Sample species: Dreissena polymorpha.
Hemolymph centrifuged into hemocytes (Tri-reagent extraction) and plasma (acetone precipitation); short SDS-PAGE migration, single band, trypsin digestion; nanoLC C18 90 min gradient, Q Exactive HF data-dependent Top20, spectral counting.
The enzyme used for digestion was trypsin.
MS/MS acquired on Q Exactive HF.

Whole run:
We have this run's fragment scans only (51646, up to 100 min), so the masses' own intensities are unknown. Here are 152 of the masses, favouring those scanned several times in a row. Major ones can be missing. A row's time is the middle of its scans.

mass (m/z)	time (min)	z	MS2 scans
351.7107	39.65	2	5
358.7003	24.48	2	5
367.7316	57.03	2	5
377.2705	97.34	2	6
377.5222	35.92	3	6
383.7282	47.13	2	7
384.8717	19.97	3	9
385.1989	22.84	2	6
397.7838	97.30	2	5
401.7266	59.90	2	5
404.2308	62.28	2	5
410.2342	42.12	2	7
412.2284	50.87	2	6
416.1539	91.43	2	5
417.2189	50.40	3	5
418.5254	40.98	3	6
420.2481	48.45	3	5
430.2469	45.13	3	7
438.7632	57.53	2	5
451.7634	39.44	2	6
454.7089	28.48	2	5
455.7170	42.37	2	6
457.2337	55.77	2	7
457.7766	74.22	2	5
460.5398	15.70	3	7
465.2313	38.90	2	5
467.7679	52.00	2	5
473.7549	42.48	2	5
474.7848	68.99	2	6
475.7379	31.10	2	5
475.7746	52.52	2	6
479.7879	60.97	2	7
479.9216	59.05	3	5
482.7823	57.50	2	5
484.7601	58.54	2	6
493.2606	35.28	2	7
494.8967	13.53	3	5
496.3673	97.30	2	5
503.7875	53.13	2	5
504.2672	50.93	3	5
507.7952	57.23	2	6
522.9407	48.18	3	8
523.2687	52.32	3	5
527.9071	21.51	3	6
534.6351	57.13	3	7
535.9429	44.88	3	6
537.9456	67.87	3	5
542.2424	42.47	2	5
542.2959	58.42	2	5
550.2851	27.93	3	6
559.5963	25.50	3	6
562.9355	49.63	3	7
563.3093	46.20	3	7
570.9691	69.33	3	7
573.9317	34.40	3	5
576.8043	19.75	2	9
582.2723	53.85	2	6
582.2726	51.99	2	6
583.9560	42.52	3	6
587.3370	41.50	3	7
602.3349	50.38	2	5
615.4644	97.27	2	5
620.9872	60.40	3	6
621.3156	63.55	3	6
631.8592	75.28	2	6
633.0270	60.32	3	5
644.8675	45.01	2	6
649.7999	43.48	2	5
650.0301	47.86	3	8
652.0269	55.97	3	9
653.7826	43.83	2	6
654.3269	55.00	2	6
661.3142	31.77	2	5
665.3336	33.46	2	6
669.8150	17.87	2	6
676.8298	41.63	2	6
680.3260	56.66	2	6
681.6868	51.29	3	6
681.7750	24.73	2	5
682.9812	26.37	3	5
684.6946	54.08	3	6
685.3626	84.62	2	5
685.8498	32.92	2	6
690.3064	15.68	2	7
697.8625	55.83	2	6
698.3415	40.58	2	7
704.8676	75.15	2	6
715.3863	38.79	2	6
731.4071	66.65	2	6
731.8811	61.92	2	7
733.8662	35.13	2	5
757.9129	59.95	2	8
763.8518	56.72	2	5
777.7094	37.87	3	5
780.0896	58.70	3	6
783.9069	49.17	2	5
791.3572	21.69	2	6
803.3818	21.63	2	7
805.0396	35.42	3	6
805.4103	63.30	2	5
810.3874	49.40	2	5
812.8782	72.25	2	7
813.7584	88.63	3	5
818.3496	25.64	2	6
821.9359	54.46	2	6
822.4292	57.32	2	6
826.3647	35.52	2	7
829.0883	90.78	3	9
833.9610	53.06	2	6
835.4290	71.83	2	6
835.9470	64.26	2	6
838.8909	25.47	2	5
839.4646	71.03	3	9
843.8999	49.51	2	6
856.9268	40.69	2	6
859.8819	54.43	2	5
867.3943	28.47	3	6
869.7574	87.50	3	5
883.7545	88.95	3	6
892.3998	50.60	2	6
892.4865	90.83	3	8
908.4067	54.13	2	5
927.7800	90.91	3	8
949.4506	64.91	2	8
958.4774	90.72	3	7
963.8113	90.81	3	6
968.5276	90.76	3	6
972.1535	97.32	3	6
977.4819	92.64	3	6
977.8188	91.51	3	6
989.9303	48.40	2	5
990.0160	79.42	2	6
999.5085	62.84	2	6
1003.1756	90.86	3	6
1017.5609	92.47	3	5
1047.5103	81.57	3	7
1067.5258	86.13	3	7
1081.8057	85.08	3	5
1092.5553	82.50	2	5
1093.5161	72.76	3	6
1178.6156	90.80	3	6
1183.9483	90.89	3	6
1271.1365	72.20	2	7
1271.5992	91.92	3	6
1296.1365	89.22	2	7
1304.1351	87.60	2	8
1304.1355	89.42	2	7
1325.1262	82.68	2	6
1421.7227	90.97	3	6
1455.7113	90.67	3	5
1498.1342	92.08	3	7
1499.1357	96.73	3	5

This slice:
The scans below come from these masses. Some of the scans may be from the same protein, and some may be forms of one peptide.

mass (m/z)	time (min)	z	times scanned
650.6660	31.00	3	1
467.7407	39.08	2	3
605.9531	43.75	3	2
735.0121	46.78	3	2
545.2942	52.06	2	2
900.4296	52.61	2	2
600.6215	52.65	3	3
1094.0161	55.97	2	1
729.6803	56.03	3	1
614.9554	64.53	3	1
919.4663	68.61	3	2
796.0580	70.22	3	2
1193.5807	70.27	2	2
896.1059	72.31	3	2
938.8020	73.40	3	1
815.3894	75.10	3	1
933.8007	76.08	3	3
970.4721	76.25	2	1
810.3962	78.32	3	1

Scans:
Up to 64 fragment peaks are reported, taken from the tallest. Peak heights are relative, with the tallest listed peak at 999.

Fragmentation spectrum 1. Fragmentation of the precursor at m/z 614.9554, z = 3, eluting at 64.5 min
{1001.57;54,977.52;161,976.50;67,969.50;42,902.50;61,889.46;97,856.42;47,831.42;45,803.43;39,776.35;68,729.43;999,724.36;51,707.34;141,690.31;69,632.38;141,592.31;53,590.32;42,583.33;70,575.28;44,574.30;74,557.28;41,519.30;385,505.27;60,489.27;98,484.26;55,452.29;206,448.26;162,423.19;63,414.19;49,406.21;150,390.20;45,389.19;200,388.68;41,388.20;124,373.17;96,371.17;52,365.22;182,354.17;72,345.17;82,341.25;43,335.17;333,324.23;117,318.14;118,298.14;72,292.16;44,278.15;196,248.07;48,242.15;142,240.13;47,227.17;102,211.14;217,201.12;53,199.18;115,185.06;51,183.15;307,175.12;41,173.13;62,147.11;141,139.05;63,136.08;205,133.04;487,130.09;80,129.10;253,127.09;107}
Likeliest peptide: [Carbamyl]-YKLGSDC[Carbamidomethyl]SC[Carbamidomethyl]PILQMK
Certainty: possible
Could also be: YK[Carbamyl]LGSDC[Carbamidomethyl]SC[Carbamidomethyl]PILQMK [unlikely]
From: Uncharacterized protein (DPMN_108189, A0A9D4QKP6)
Marked peaks for the first candidate:
ion	m/z
y1-H2O	129.10
y1-NH3	130.09
imm. C(cam)	133.04
imm. Y	136.08
y1	147.11
internal-PI-CO	183.15
internal-IL-CO	199.18
internal-PI	211.14
internal-IL	227.17
internal-LQ	242.15
internal-C[Carbamidomethyl]S	248.07
y2	278.15
b2-NH3	318.14
internal-PIL	324.23
b2	335.17
b6-H2O^2	345.17
b6^2	354.17
y6^2	365.22
internal-C[Carbamidomethyl]PI	371.17
internal-LGSD	373.17
y3-H2O	388.20
y3-NH3	389.19
y3	406.21
b3	448.26
internal-PILQ	452.29
internal-C[Carbamidomethyl]PIL	484.26
b4	505.27
y4	519.30
b5-H2O	574.30
b5-NH3	575.28
b5	592.31
y5	632.38
b6-NH3	690.31
b6	707.34
y6	729.43
y7	889.46
y8	976.50

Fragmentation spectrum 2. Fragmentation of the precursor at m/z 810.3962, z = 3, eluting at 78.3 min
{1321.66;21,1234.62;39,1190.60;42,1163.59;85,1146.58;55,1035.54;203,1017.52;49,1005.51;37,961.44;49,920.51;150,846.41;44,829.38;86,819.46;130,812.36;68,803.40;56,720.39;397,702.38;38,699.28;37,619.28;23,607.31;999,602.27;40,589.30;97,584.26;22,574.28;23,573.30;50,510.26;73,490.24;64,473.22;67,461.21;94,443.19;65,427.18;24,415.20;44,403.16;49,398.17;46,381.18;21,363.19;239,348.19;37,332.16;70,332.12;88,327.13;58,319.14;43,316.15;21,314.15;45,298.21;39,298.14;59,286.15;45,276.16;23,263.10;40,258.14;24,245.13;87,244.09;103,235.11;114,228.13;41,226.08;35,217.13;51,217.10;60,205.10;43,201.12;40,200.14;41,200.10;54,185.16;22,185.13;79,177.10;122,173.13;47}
Likeliest peptide: GFNK[Carbamyl]ENIDFSAQDTVLPFSEK
Certainty: probable
From: Uncharacterized protein (DPMN_108189, A0A9D4QKP6)
Marked peaks:
ion	m/z
internal-TV-CO	173.13
a2	177.10
internal-AQ	200.10
internal-NI-CO	200.14
internal-TV	201.12
b2	205.10
internal-FS-H2O	217.10
internal-PF-CO	217.13
internal-EN-H2O	226.08
internal-NI	228.13
internal-FS	235.11
internal-EN	244.09
internal-PF	245.13
y2-H2O	258.14
internal-DF	263.10
y2	276.16
internal-NK[Carbamyl]	286.15
internal-DTV-H2O	298.14
internal-PFS-H2O	314.15
internal-DTV	316.15
b3	319.14
internal-PFS	332.16
y3	363.19
b7-NH3^2	415.20
internal-PFSE	461.21
b4-NH3	473.22
b4	490.24
y4	510.26
y10-H2O^2	573.30
y5-H2O	589.30
b5-NH3	602.27
y5	607.31
b5	619.28
y6-H2O	702.38
y6	720.39
y7	819.46
b7-NH3	829.38
b7	846.41
y8	920.51
b8	961.44
y9-H2O	1017.52
y9	1035.54
y10-NH3	1146.58
y10	1163.59
y11	1234.62
y12	1321.66

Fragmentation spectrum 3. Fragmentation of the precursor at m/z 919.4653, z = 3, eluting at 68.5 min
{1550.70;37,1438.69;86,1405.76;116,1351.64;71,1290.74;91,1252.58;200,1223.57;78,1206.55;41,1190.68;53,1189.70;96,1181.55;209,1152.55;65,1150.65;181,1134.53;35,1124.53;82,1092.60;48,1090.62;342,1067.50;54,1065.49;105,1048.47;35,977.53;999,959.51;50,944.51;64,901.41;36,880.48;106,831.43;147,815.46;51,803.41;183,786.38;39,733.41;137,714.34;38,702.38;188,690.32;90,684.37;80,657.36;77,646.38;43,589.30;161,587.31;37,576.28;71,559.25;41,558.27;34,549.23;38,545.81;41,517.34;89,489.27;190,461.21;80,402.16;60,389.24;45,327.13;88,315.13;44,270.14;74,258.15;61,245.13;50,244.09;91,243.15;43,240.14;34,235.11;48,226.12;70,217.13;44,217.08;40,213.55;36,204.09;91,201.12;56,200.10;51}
Likeliest peptide: GFNKENIDFSAQDTVLPFSEKLEK
Certainty: confident
From: Uncharacterized protein (DPMN_108189, A0A9D4QKP6)
Marked peaks:
ion	m/z
internal-AQ	200.10
internal-TV	201.12
internal-DT	217.08
internal-PF-CO	217.13
internal-FS	235.11
internal-NK	243.15
internal-EN	244.09
internal-PF	245.13
y2-H2O	258.15
internal-AQD	315.13
y3	389.24
internal-SAQD	402.16
internal-PFSE	461.21
y8^2	489.27
y4	517.34
y9^2	545.81
b5-H2O	558.27
b5-NH3	559.25
b5	576.28
internal-PFSEK	589.30
y5	646.38
b6	690.32
internal-PFSEKL	702.38
y6	733.41
b7-NH3	786.38
b7	803.41
y7	880.48
b8-NH3	901.41
y8-H2O	959.51
y8	977.53
b9-NH3	1048.47
b9	1065.49
y9	1090.62
b10-H2O	1134.53
b10	1152.55
y10	1189.70
b11-NH3	1206.55
b11	1223.57
y11	1290.74
b12	1351.64
y12	1405.76
b14-NH3	1550.70

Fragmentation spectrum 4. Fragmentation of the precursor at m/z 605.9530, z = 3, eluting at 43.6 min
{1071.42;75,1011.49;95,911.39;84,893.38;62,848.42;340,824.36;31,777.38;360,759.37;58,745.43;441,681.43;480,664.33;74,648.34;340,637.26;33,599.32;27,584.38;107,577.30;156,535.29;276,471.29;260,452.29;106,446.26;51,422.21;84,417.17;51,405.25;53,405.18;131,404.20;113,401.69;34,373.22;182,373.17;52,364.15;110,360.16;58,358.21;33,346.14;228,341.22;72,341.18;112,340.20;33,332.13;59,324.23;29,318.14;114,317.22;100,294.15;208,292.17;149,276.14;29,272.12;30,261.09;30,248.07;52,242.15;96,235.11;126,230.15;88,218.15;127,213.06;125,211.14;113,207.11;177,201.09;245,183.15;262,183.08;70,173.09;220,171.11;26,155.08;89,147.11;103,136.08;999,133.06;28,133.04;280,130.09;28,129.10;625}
Likeliest peptide: YKLGSDC[Carbamidomethyl]SC[Carbamidomethyl]PILQM[Oxidation]K
Certainty: confident
From: Uncharacterized protein (DPMN_108189, A0A9D4QKP6)
Marked peaks:
ion	m/z
y1-H2O	129.10
y1-NH3	130.09
imm. C(cam)	133.04
imm. Y	136.08
y1	147.11
y2-CH4SO	230.15
y2-H2O	276.14
b2	292.17
y2	294.15
internal-PIL	324.23
y6-CH4SO^2	341.22
y3-CH4SO	358.21
internal-LGSD	373.17
y6^2	373.22
y3-H2O	404.20
y3-NH3	405.18
b3	405.25
y3	422.21
internal-PILQ	452.29
y4-CH4SO	471.29
y4	535.29
y5-CH4SO	584.38
b6	664.33
y6-CH4SO	681.43
y6	745.43
b7	824.36
b8-H2O	893.38
b8	911.39
b9	1071.42

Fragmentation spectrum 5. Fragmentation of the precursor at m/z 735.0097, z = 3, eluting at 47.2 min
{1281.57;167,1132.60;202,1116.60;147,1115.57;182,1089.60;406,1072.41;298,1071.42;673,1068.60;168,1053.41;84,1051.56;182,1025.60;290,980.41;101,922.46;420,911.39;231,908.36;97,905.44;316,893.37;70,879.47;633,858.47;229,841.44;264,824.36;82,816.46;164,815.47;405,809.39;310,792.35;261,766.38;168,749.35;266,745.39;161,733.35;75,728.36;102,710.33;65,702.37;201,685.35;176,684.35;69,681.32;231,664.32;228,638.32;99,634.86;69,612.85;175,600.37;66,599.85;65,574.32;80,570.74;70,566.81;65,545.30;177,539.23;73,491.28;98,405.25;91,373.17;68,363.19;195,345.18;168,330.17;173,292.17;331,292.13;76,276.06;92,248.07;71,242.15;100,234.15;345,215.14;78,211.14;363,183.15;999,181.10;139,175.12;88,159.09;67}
Likeliest peptide: unassigned

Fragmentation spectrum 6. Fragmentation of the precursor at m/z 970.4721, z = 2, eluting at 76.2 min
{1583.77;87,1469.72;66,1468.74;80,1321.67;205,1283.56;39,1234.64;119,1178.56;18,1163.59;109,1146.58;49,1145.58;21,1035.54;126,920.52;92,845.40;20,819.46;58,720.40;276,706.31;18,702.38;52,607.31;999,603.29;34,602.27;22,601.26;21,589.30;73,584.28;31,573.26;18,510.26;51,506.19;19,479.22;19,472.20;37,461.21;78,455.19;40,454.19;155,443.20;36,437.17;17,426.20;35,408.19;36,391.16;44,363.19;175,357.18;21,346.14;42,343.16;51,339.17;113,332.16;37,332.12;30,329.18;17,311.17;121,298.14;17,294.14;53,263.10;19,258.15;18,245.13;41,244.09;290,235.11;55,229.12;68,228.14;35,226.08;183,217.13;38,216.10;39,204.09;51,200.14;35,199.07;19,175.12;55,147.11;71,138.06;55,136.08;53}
Compared with scan 2, this peptide measures about 489.24 Da lighter. Recurring here: that scan's y5, y6, y7, y8, y9, y10, y11 and y12. Moved by the same mass: scan 2's b7 to 357.18 (b3 here), b8 to 472.20 (b4 here).
Likeliest peptide: ENIDFSAQDTVLPFSEK
Certainty: confident
From: Uncharacterized protein (DPMN_108189, A0A9D4QKP6)
Marked peaks:
ion	m/z
y1	147.11
internal-NI-CO	200.14
a2	216.10
internal-PF-CO	217.13
b2-H2O	226.08
internal-NI	228.14
internal-ID	229.12
internal-FS	235.11
b2	244.09
internal-PF	245.13
y2-H2O	258.15
internal-DF	263.10
a3	329.18
internal-PFS	332.16
b3-H2O	339.17
internal-NID	343.16
b3	357.18
y3	363.19
b4-H2O	454.19
internal-PFSE	461.21
b4	472.20
y4	510.26
y5-H2O	589.30
b5-H2O	601.26
y5	607.31
y6-H2O	702.38
b6	706.31
y6	720.40
y7	819.46
y8	920.52
y9	1035.54
y10-H2O	1145.58
y10-NH3	1146.58
y10	1163.59
y11	1234.64
y12	1321.67
y13	1468.74
y14	1583.77

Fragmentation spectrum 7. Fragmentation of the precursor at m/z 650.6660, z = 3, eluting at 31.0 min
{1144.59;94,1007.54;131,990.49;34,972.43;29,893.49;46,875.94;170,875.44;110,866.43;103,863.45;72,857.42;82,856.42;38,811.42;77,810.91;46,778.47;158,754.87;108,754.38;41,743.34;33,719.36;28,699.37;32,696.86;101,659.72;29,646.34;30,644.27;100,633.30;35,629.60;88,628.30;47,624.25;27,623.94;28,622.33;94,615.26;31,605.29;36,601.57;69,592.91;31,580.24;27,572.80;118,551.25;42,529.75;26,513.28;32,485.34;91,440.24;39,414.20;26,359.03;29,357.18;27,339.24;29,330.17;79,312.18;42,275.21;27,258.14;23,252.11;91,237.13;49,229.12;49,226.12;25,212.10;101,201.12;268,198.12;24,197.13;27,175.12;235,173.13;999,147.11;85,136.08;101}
Likeliest peptide: TVELDTFHNDKPIQHR
Certainty: confident
From: Actin-modulator (DPMN_004108, A0A9D4RVD9)
Marked peaks:
ion	m/z
a2	173.13
y1	175.12
b2	201.12
internal-VE	229.12
internal-HN	252.11
y2	312.18
b3	330.17
internal-KPI	339.24
y3	440.24
y9^2	572.80
y10^2	646.34
y11^2	696.86
y12^2	754.38
y6	778.47
y13^2	810.91
y13^2 M+1	811.42
y14-H2O^2	866.43
y14^2	875.44
y14^2 M+1	875.94
y7	893.49
y8	1007.54
y9	1144.59

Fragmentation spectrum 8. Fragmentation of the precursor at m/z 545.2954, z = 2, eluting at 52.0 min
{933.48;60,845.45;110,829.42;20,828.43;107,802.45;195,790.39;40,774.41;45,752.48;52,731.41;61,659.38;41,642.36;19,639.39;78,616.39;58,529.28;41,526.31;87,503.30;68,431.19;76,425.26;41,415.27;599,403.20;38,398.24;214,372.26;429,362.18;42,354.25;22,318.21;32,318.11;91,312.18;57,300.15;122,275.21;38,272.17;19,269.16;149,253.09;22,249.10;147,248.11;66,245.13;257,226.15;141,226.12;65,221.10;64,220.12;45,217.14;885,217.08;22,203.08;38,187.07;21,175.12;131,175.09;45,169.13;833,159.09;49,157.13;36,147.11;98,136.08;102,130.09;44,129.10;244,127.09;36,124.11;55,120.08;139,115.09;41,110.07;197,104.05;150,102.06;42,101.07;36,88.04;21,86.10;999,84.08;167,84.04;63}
Likeliest peptide: IMADLMPK[Carbamyl]K
Certainty: possible
Could also be: [Carbamyl]-IMADLMPKK [unlikely]
From: Uncharacterized protein (DPMN_108189, A0A9D4QKP6), if the peptide is right
Marked peaks for the first candidate:
ion	m/z
imm. K-NH3	84.08
imm. L/I	86.10
imm. D	88.04
imm. M	104.05
y1-H2O	129.10
y1-NH3	130.09
y1	147.11
internal-MA-CO	175.09
internal-AD	187.07
internal-MA	203.08
a2	217.14
b2	245.13
internal-PK[Carbamyl]	269.16
internal-ADL	300.15
internal-MAD	318.11
y2	318.21
y3-NH3	398.24
a4	403.20
y3	415.27
b4	431.19
y4-NH3	529.28
y5-NH3	642.36
y5	659.38
y6	774.41
y7-NH3	828.43
y7	845.45

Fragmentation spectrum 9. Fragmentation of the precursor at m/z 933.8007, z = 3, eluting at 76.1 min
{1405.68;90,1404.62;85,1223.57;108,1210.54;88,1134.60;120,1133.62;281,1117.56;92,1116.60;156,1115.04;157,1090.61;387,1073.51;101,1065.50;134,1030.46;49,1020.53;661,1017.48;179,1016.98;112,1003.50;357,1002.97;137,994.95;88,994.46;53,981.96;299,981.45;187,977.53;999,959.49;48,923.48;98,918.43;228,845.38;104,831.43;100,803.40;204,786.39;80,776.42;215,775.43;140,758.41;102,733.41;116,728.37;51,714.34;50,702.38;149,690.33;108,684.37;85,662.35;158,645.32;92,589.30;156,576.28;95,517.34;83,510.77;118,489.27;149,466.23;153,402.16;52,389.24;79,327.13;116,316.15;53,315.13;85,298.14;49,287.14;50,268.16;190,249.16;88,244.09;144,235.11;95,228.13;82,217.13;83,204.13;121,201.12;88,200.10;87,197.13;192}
Likeliest peptide: GFNKENIDFSAQDTVLPFSEK[Carbamyl]LEK
Certainty: unlikely
From: Uncharacterized protein (DPMN_108189, A0A9D4QKP6), if the peptide is right
Marked peaks:
ion	m/z
internal-SAQ	287.14
internal-DTV-H2O	298.14
internal-AQD	315.13
internal-DTV	316.15
y3	389.24
internal-SAQD	402.16
y8^2	510.77
b5	576.28
b6	690.33
y6-H2O	758.41
y6	776.42
b7-NH3	786.39
b7	803.40
b8	918.43
y7	923.48
y8-NH3	1003.50
y8	1020.53
b9	1065.50
y9-NH3	1116.60
y9	1133.62
b11	1223.57

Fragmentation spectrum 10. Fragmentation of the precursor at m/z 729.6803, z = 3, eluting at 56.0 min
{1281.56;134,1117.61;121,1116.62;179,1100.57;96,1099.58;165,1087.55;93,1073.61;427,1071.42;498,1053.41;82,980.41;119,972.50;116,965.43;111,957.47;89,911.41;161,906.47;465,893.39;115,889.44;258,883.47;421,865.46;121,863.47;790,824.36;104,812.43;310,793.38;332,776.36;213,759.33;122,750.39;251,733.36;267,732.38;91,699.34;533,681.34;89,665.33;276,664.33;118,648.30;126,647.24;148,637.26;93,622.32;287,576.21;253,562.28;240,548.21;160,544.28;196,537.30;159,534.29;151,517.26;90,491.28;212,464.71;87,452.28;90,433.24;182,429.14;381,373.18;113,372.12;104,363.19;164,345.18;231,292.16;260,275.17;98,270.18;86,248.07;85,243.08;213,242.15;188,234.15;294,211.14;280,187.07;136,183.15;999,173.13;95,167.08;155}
Relative to scan 4, the neutral mass is about 371.18 Da heavier. Recurring here: that scan's b2, b6, b7 and b9. Moved by the same mass: scan 4's y2 to 665.33 (y5 here), y3 to 793.38 (y6 here), y4 to 906.47 (y7 here), y6 to 1116.62 (y9 here).
Likeliest peptide: YKLGSDC[Carbamidomethyl]SC[Carbamidomethyl]PILQMK[Carbamyl]ESK
Certainty: probable
From: Uncharacterized protein (DPMN_108189, A0A9D4QKP6)
Marked peaks:
ion	m/z
y2	234.15
b2	292.16
y3-H2O	345.18
y3	363.19
internal-PILQ	452.28
y4-NH3	517.26
y4	534.29
y5-NH3	648.30
b6	664.33
y5	665.33
y6-NH3	776.36
y6	793.38
b7	824.36
y7-NH3	889.44
b8-H2O	893.39
y7	906.47
b9-H2O	1053.41
b9	1071.42
y9-NH3	1099.58
y9	1116.62
b11	1281.56

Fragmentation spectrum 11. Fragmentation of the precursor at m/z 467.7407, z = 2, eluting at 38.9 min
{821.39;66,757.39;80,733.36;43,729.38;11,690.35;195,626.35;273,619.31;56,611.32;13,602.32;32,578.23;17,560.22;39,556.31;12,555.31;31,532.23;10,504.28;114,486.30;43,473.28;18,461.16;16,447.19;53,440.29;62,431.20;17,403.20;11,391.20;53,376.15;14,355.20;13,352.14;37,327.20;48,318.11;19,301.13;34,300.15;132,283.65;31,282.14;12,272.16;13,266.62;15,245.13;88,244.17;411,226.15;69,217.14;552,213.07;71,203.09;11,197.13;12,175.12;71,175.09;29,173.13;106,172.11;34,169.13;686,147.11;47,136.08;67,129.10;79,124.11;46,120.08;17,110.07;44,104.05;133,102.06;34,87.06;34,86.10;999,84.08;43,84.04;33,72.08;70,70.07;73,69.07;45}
Likeliest peptide: IMADLM[Oxidation]PK
Certainty: confident
From: Uncharacterized protein (DPMN_108189, A0A9D4QKP6)
Marked peaks:
ion	m/z
imm. P	70.07
imm. K-NH3	84.08
imm. L/I	86.10
imm. M	104.05
y1-H2O	129.10
y1	147.11
internal-MA-CO	175.09
internal-MA	203.09
a2	217.14
y2-H2O	226.15
y2	244.17
b2	245.13
internal-ADL	300.15
internal-MAD	318.11
y3-CH4SO	327.20
internal-DLM[Oxidation]	376.15
y3	391.20
b4	431.20
y4-CH4SO	440.29
internal-ADLM[Oxidation]	447.19
y4	504.28
y5-CH4SO	555.31
y5	619.31
y6-CH4SO	626.35
y6	690.35
y7-CH4SO	757.39
y7	821.39

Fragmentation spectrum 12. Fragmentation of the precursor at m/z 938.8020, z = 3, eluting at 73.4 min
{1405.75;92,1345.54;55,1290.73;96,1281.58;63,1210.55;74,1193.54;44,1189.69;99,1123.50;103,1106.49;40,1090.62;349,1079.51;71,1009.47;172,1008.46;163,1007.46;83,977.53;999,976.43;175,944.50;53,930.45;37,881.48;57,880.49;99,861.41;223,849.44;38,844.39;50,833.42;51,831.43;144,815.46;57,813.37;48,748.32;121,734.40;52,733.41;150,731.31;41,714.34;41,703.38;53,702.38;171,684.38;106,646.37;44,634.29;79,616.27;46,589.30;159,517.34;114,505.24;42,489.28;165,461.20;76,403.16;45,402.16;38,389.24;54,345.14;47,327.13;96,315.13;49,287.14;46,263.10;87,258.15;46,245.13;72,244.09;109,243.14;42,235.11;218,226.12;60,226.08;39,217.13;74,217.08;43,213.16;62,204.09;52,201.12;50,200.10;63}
Likeliest peptide: [Carboxymethyl]-GFNKENIDFSAQDTVLPFSEKLEK
Certainty: possible
Could also be: GFNK[Carboxymethyl]ENIDFSAQDTVLPFSEKLEK [unlikely]
From: Uncharacterized protein (DPMN_108189, A0A9D4QKP6), if the peptide is right
Marked peaks for the first candidate:
ion	m/z
internal-AQ	200.10
internal-TV	201.12
internal-VL	213.16
internal-DT	217.08
internal-PF-CO	217.13
internal-EN-H2O	226.08
a2	235.11
internal-NK	243.14
internal-EN	244.09
internal-PF	245.13
y2-H2O	258.15
b2	263.10
internal-SAQ	287.14
internal-AQD	315.13
internal-QDT-H2O	327.13
internal-QDT	345.14
y3	389.24
internal-SAQD	402.16
internal-PFSE	461.20
y8^2	489.28
b4	505.24
y4	517.34
internal-PFSEK	589.30
b5-H2O	616.27
b5	634.29
y5	646.37
internal-PFSEKL	702.38
y12^2	703.38
b6-NH3	731.31
y6	733.41
b6	748.32
b14^2	813.37
a7	833.42
b7-NH3	844.39
b7	861.41
y7	880.49
b8	976.43
y8	977.53
y9	1090.62
b9-NH3	1106.49
b9	1123.50
y10	1189.69
b10	1210.55
b11	1281.58
y11	1290.73
y12	1405.75

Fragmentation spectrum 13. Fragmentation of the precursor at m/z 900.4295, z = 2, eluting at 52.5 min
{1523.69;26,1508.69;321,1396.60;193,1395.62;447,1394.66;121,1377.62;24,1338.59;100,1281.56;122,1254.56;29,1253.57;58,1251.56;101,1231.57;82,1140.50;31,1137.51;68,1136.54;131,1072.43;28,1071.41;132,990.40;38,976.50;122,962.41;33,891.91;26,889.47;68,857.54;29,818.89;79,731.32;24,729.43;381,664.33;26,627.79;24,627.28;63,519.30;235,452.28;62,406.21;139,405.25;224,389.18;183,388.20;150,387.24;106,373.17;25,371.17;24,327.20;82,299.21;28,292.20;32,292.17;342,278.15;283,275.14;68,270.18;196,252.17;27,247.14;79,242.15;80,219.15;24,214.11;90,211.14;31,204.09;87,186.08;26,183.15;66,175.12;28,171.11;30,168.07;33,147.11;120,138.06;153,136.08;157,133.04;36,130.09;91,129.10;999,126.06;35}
Relative to scan 4, the neutral mass is about 15.99 Da lighter. The peaks in common include scan 4's b2, b3, b6, b9 and y1. Shifted by that mass: that scan's y2 to 278.15, y3 to 406.21, y4 to 519.30, y6 to 729.43.
Likeliest peptide: YKLGSDC[Carbamidomethyl]SC[Carbamidomethyl]PILQMK
Certainty: confident
From: Uncharacterized protein (DPMN_108189, A0A9D4QKP6)
Marked peaks:
ion	m/z
y1-H2O	129.10
y1-NH3	130.09
imm. C(cam)	133.04
imm. Y	136.08
y1	147.11
internal-LG	171.11
internal-PI-CO	183.15
internal-PI	211.14
internal-LQ	242.15
b2-NH3	275.14
y2	278.15
b2	292.17
internal-KLG	299.21
internal-C[Carbamidomethyl]PI	371.17
internal-LGSD	373.17
b3-H2O	387.24
y3-H2O	388.20
y3-NH3	389.18
b3	405.25
y3	406.21
y4	519.30
b6	664.33
y6	729.43
y14^2	818.89
y7	889.47
precursor-NH3^2	891.91
y8	976.50
b9	1071.41
y9	1136.54
y10	1251.56
b11	1281.56
y11	1338.59
b12-NH3	1377.62
b12	1394.66
y12	1395.62
y13	1508.69

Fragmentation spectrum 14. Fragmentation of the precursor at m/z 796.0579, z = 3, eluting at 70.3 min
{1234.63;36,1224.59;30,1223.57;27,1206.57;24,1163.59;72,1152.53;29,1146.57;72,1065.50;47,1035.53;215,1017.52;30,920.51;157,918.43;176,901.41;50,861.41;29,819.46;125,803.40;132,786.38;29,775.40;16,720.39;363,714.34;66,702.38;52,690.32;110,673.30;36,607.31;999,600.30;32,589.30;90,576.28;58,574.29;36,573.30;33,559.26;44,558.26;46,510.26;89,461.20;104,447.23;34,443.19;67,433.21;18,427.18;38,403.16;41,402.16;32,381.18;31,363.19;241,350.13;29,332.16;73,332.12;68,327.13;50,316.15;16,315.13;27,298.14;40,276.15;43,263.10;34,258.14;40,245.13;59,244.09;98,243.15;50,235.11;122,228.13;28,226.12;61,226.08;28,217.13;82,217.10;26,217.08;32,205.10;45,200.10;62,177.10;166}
Against scan 2, the neutral mass is about 43.01 Da lighter. Shared peaks include scan 2's y4, y5, y6, y7, y8, y9, y10 and y11. Shifted by that mass: that scan's b4 to 447.23, b5 to 576.28, b7 to 803.40, b8 to 918.43.
Likeliest peptide: GFNKENIDFSAQDTVLPFSEK
Certainty: confident
From: Uncharacterized protein (DPMN_108189, A0A9D4QKP6)
Marked peaks:
ion	m/z
a2	177.10
internal-AQ	200.10
b2	205.10
internal-DT	217.08
internal-PF-CO	217.13
internal-EN-H2O	226.08
internal-NI	228.13
internal-FS	235.11
internal-NK	243.15
internal-EN	244.09
internal-PF	245.13
y2-H2O	258.14
internal-DF	263.10
y2	276.15
internal-DTV-H2O	298.14
internal-AQD	315.13
internal-DTV	316.15
internal-DFS-H2O	332.12
internal-PFS	332.16
internal-DFS	350.13
y3	363.19
internal-SAQD	402.16
b4	447.23
internal-PFSE	461.20
y4	510.26
b5-H2O	558.26
b5-NH3	559.26
y10-H2O^2	573.30
b5	576.28
y5-H2O	589.30
y5	607.31
b6-NH3	673.30
b6	690.32
y6-H2O	702.38
y6	720.39
b7-NH3	786.38
b7	803.40
y7	819.46
b8-NH3	901.41
b8	918.43
y8	920.51
y9-H2O	1017.52
y9	1035.53
b9	1065.50
y10-NH3	1146.57
b10	1152.53
y10	1163.59
b11	1223.57
y11	1234.63

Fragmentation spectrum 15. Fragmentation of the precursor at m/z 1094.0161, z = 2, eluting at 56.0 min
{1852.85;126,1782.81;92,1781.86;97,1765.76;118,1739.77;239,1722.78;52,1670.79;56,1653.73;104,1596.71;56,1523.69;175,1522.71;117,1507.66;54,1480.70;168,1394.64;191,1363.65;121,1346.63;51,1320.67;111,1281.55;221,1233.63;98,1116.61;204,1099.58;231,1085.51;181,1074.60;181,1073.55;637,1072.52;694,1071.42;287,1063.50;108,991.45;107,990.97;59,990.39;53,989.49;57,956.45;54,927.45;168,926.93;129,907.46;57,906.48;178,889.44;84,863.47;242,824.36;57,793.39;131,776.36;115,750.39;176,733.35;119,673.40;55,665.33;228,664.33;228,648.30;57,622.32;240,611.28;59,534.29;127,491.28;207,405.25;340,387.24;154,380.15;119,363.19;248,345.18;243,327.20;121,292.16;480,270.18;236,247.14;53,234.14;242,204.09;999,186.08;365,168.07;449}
The same neutral mass as scan 10, in a different charge state and at about the same time. Shared peaks include scan 10's b11, y2, y3, y4, y5, y6, y7 and y9.
Likeliest peptide: YKLGSDC[Carbamidomethyl]SC[Carbamidomethyl]PILQMK[Carbamyl]ESK
Certainty: probable
From: Uncharacterized protein (DPMN_108189, A0A9D4QKP6)
Marked peaks:
ion	m/z
y2	234.14
b2	292.16
y3-H2O	345.18
y3	363.19
b3-H2O	387.24
b3	405.25
y4	534.29
y5-NH3	648.30
b6	664.33
y5	665.33
y6-NH3	776.36
y6	793.39
b7	824.36
y7-NH3	889.44
y7	906.48
b9	1071.42
precursor-NH3^2	1085.51
y9-NH3	1099.58
y9	1116.61
b11	1281.55
y11-NH3	1346.63
y11	1363.65
b12	1394.64
b13	1522.71
y12	1523.69
b14	1653.73
y15-NH3	1765.76

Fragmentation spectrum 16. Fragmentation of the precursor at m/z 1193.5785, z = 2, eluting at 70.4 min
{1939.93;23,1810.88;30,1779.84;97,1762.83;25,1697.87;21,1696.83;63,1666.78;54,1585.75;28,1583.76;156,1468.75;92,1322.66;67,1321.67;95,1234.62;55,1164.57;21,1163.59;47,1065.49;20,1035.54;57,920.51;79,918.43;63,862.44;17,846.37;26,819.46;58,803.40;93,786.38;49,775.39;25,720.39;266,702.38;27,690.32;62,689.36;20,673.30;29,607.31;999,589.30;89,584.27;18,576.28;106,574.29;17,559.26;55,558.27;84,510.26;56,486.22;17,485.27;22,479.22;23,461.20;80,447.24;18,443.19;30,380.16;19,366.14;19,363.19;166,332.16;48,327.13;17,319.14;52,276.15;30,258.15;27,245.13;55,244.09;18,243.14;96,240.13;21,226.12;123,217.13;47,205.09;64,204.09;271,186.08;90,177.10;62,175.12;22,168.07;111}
Same neutral mass as scan 14, in a different charge state and at about the same time. The peaks in common include scan 14's y4, y5, y6, y7, y8, y9, y10 and y11.
Likeliest peptide: GFNKENIDFSAQDTVLPFSEK
Certainty: confident
From: Uncharacterized protein (DPMN_108189, A0A9D4QKP6)
Marked peaks:
ion	m/z
a2	177.10
b2	205.09
internal-PF-CO	217.13
internal-NK	243.14
internal-EN	244.09
internal-PF	245.13
y2-H2O	258.15
y2	276.15
b3	319.14
internal-PFS	332.16
y3	363.19
b4	447.24
internal-PFSE	461.20
internal-KENI	485.27
y4	510.26
b5-H2O	558.27
b5-NH3	559.26
b5	576.28
y5-H2O	589.30
y5	607.31
b6-NH3	673.30
b6	690.32
y6-H2O	702.38
y6	720.39
b7-NH3	786.38
b7	803.40
y7	819.46
b8	918.43
y8	920.51
y9	1035.54
b9	1065.49
y10	1163.59
y11	1234.62
y12	1321.67
y13	1468.75
y14	1583.76
b15	1666.78
y15	1696.83
b16-NH3	1762.83
b16	1779.84
y16	1810.88
y17	1939.93

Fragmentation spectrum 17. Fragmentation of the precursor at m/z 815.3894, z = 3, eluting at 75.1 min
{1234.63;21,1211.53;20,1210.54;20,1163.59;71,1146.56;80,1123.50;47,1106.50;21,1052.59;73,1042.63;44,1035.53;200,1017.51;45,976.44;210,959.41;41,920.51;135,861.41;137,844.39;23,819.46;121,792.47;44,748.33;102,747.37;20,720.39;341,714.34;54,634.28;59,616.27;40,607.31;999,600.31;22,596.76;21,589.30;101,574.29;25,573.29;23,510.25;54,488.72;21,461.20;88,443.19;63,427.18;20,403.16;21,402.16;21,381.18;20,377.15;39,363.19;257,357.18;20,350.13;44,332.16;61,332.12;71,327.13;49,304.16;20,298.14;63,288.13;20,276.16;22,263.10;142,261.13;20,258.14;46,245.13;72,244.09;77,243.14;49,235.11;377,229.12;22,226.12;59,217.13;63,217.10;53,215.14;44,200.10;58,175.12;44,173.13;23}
Likeliest peptide: none found

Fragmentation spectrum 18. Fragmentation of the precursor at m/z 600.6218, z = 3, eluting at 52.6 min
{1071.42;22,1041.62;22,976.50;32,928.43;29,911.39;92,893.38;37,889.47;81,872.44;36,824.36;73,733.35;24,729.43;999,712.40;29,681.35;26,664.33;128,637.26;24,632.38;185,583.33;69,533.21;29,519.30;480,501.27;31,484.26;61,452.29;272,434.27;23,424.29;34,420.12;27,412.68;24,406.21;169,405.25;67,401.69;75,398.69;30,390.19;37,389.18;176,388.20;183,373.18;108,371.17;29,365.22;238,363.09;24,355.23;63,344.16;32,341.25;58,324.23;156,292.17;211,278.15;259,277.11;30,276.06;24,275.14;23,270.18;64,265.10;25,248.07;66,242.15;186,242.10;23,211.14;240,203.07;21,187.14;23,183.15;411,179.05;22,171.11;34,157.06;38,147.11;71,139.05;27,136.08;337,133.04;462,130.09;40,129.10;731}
Same neutral mass as scan 13, in a different charge state and at about the same time. The peaks in common include that scan's b9, y1, y2, y3, y4, y6, y7 and y8.
Likeliest peptide: YKLGSDC[Carbamidomethyl]SC[Carbamidomethyl]PILQMK
Certainty: confident
From: Uncharacterized protein (DPMN_108189, A0A9D4QKP6)
Marked peaks:
ion	m/z
y1-H2O	129.10
y1-NH3	130.09
imm. C(cam)	133.04
imm. Y	136.08
y1	147.11
internal-LG	171.11
internal-PI-CO	183.15
internal-SD	203.07
internal-PI	211.14
internal-LQ	242.15
internal-C[Carbamidomethyl]S	248.07
b2-NH3	275.14
internal-DC[Carbamidomethyl]	276.06
y2	278.15
b2	292.17
internal-PIL	324.23
internal-ILQ	355.23
y6^2	365.22
internal-C[Carbamidomethyl]PI	371.17
y3-H2O	388.20
y3-NH3	389.18
b3	405.25
y3	406.21
b7^2	412.68
internal-GSDC[Carbamidomethyl]	420.12
internal-PILQ	452.29
internal-C[Carbamidomethyl]PIL	484.26
y4	519.30
internal-PILQM	583.33
y5	632.38
b6	664.33
y6-NH3	712.40
y6	729.43
b7	824.36
y7-NH3	872.44
y7	889.47
b8-H2O	893.38
b8	911.39
y8	976.50
b9	1071.42

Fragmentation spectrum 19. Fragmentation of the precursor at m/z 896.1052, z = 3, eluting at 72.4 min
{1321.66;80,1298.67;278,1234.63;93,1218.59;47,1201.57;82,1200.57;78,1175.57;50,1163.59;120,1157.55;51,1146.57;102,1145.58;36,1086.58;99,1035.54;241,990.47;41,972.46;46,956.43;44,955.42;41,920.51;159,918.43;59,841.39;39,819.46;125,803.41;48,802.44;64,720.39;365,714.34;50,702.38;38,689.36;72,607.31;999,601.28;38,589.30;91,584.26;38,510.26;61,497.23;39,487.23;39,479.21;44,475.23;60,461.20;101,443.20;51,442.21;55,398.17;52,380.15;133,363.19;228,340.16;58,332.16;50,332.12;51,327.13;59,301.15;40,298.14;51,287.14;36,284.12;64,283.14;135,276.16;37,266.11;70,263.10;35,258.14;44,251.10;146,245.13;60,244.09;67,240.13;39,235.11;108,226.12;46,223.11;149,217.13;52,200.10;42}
Compared with scan 2, the neutral mass is about 257.13 Da heavier. The peaks in common include scan 2's y5, y6, y7, y8, y9, y10, y11 and y12.
Likeliest peptide: EK[Carbamyl]GFNKENIDFSAQDTVLPFSEK
Certainty: probable
From: Uncharacterized protein (DPMN_108189, A0A9D4QKP6)
Marked peaks:
ion	m/z
internal-AQ	200.10
internal-PF-CO	217.13
internal-FS	235.11
internal-EN	244.09
internal-PF	245.13
y2-H2O	258.14
internal-DF	263.10
y2	276.16
b2-H2O	283.14
b2-NH3	284.12
internal-SAQ	287.14
b2	301.15
internal-PFS	332.16
b3-H2O	340.16
y3	363.19
internal-PFSE	461.20
b4-H2O	487.23
y4	510.26
y5-H2O	589.30
b5-H2O	601.28
y5	607.31
y6-H2O	702.38
y6	720.39
y7-NH3	802.44
y7	819.46
y8	920.51
b8-H2O	972.46
b8	990.47
y9	1035.54
y10-H2O	1145.58
y10-NH3	1146.57
y10	1163.59
b10-H2O	1200.57
b10-H2O M+1	1201.57
y11	1234.63
y12	1321.66

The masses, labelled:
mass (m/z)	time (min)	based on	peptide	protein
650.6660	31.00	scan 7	TVELDTFHNDKPIQHR	Actin-modulator (A0A9D4RVD9)
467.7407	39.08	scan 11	IMADLM[Oxidation]PK	Uncharacterized protein (A0A9D4QKP6)
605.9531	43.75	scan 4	YKLGSDC[Carbamidomethyl]SC[Carbamidomethyl]PILQM[Oxidation]K	Uncharacterized protein (A0A9D4QKP6)
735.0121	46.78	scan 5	not assigned	-
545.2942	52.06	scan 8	IMADLMPK[Carbamyl]K (uncertain)	Uncharacterized protein (A0A9D4QKP6), if the peptide is right
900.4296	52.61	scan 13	YKLGSDC[Carbamidomethyl]SC[Carbamidomethyl]PILQMK	Uncharacterized protein (A0A9D4QKP6)
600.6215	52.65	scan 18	YKLGSDC[Carbamidomethyl]SC[Carbamidomethyl]PILQMK	Uncharacterized protein (A0A9D4QKP6)
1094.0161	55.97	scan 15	YKLGSDC[Carbamidomethyl]SC[Carbamidomethyl]PILQMK[Carbamyl]ESK	Uncharacterized protein (A0A9D4QKP6)
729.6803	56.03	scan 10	YKLGSDC[Carbamidomethyl]SC[Carbamidomethyl]PILQMK[Carbamyl]ESK	Uncharacterized protein (A0A9D4QKP6)
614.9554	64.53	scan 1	[Carbamyl]-YKLGSDC[Carbamidomethyl]SC[Carbamidomethyl]PILQMK (site uncertain)	Uncharacterized protein (A0A9D4QKP6)
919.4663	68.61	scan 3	GFNKENIDFSAQDTVLPFSEKLEK	Uncharacterized protein (A0A9D4QKP6)
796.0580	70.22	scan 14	GFNKENIDFSAQDTVLPFSEK	Uncharacterized protein (A0A9D4QKP6)
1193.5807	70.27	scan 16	GFNKENIDFSAQDTVLPFSEK	Uncharacterized protein (A0A9D4QKP6)
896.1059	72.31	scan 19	EK[Carbamyl]GFNKENIDFSAQDTVLPFSEK	Uncharacterized protein (A0A9D4QKP6)
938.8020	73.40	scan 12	[Carboxymethyl]-GFNKENIDFSAQDTVLPFSEKLEK (only a guess)	Uncharacterized protein (A0A9D4QKP6), if the peptide is right
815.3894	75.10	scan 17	not assigned	-
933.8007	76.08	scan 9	GFNKENIDFSAQDTVLPFSEK[Carbamyl]LEK (only a guess)	Uncharacterized protein (A0A9D4QKP6), if the peptide is right
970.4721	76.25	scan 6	ENIDFSAQDTVLPFSEK	Uncharacterized protein (A0A9D4QKP6)
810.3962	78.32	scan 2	GFNK[Carbamyl]ENIDFSAQDTVLPFSEK	Uncharacterized protein (A0A9D4QKP6)

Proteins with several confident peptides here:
- Scans 1, 2, 3, 4, 6, 10, 11, 13, 14, 15, 16, 18 and 19: 7 peptides of Uncharacterized protein (DPMN_108189, A0A9D4QKP6). These scans cover residues 903-910, 921-938 and 944-969 of its 1010 residues. Scans 8, 9 and 12 may belong here too.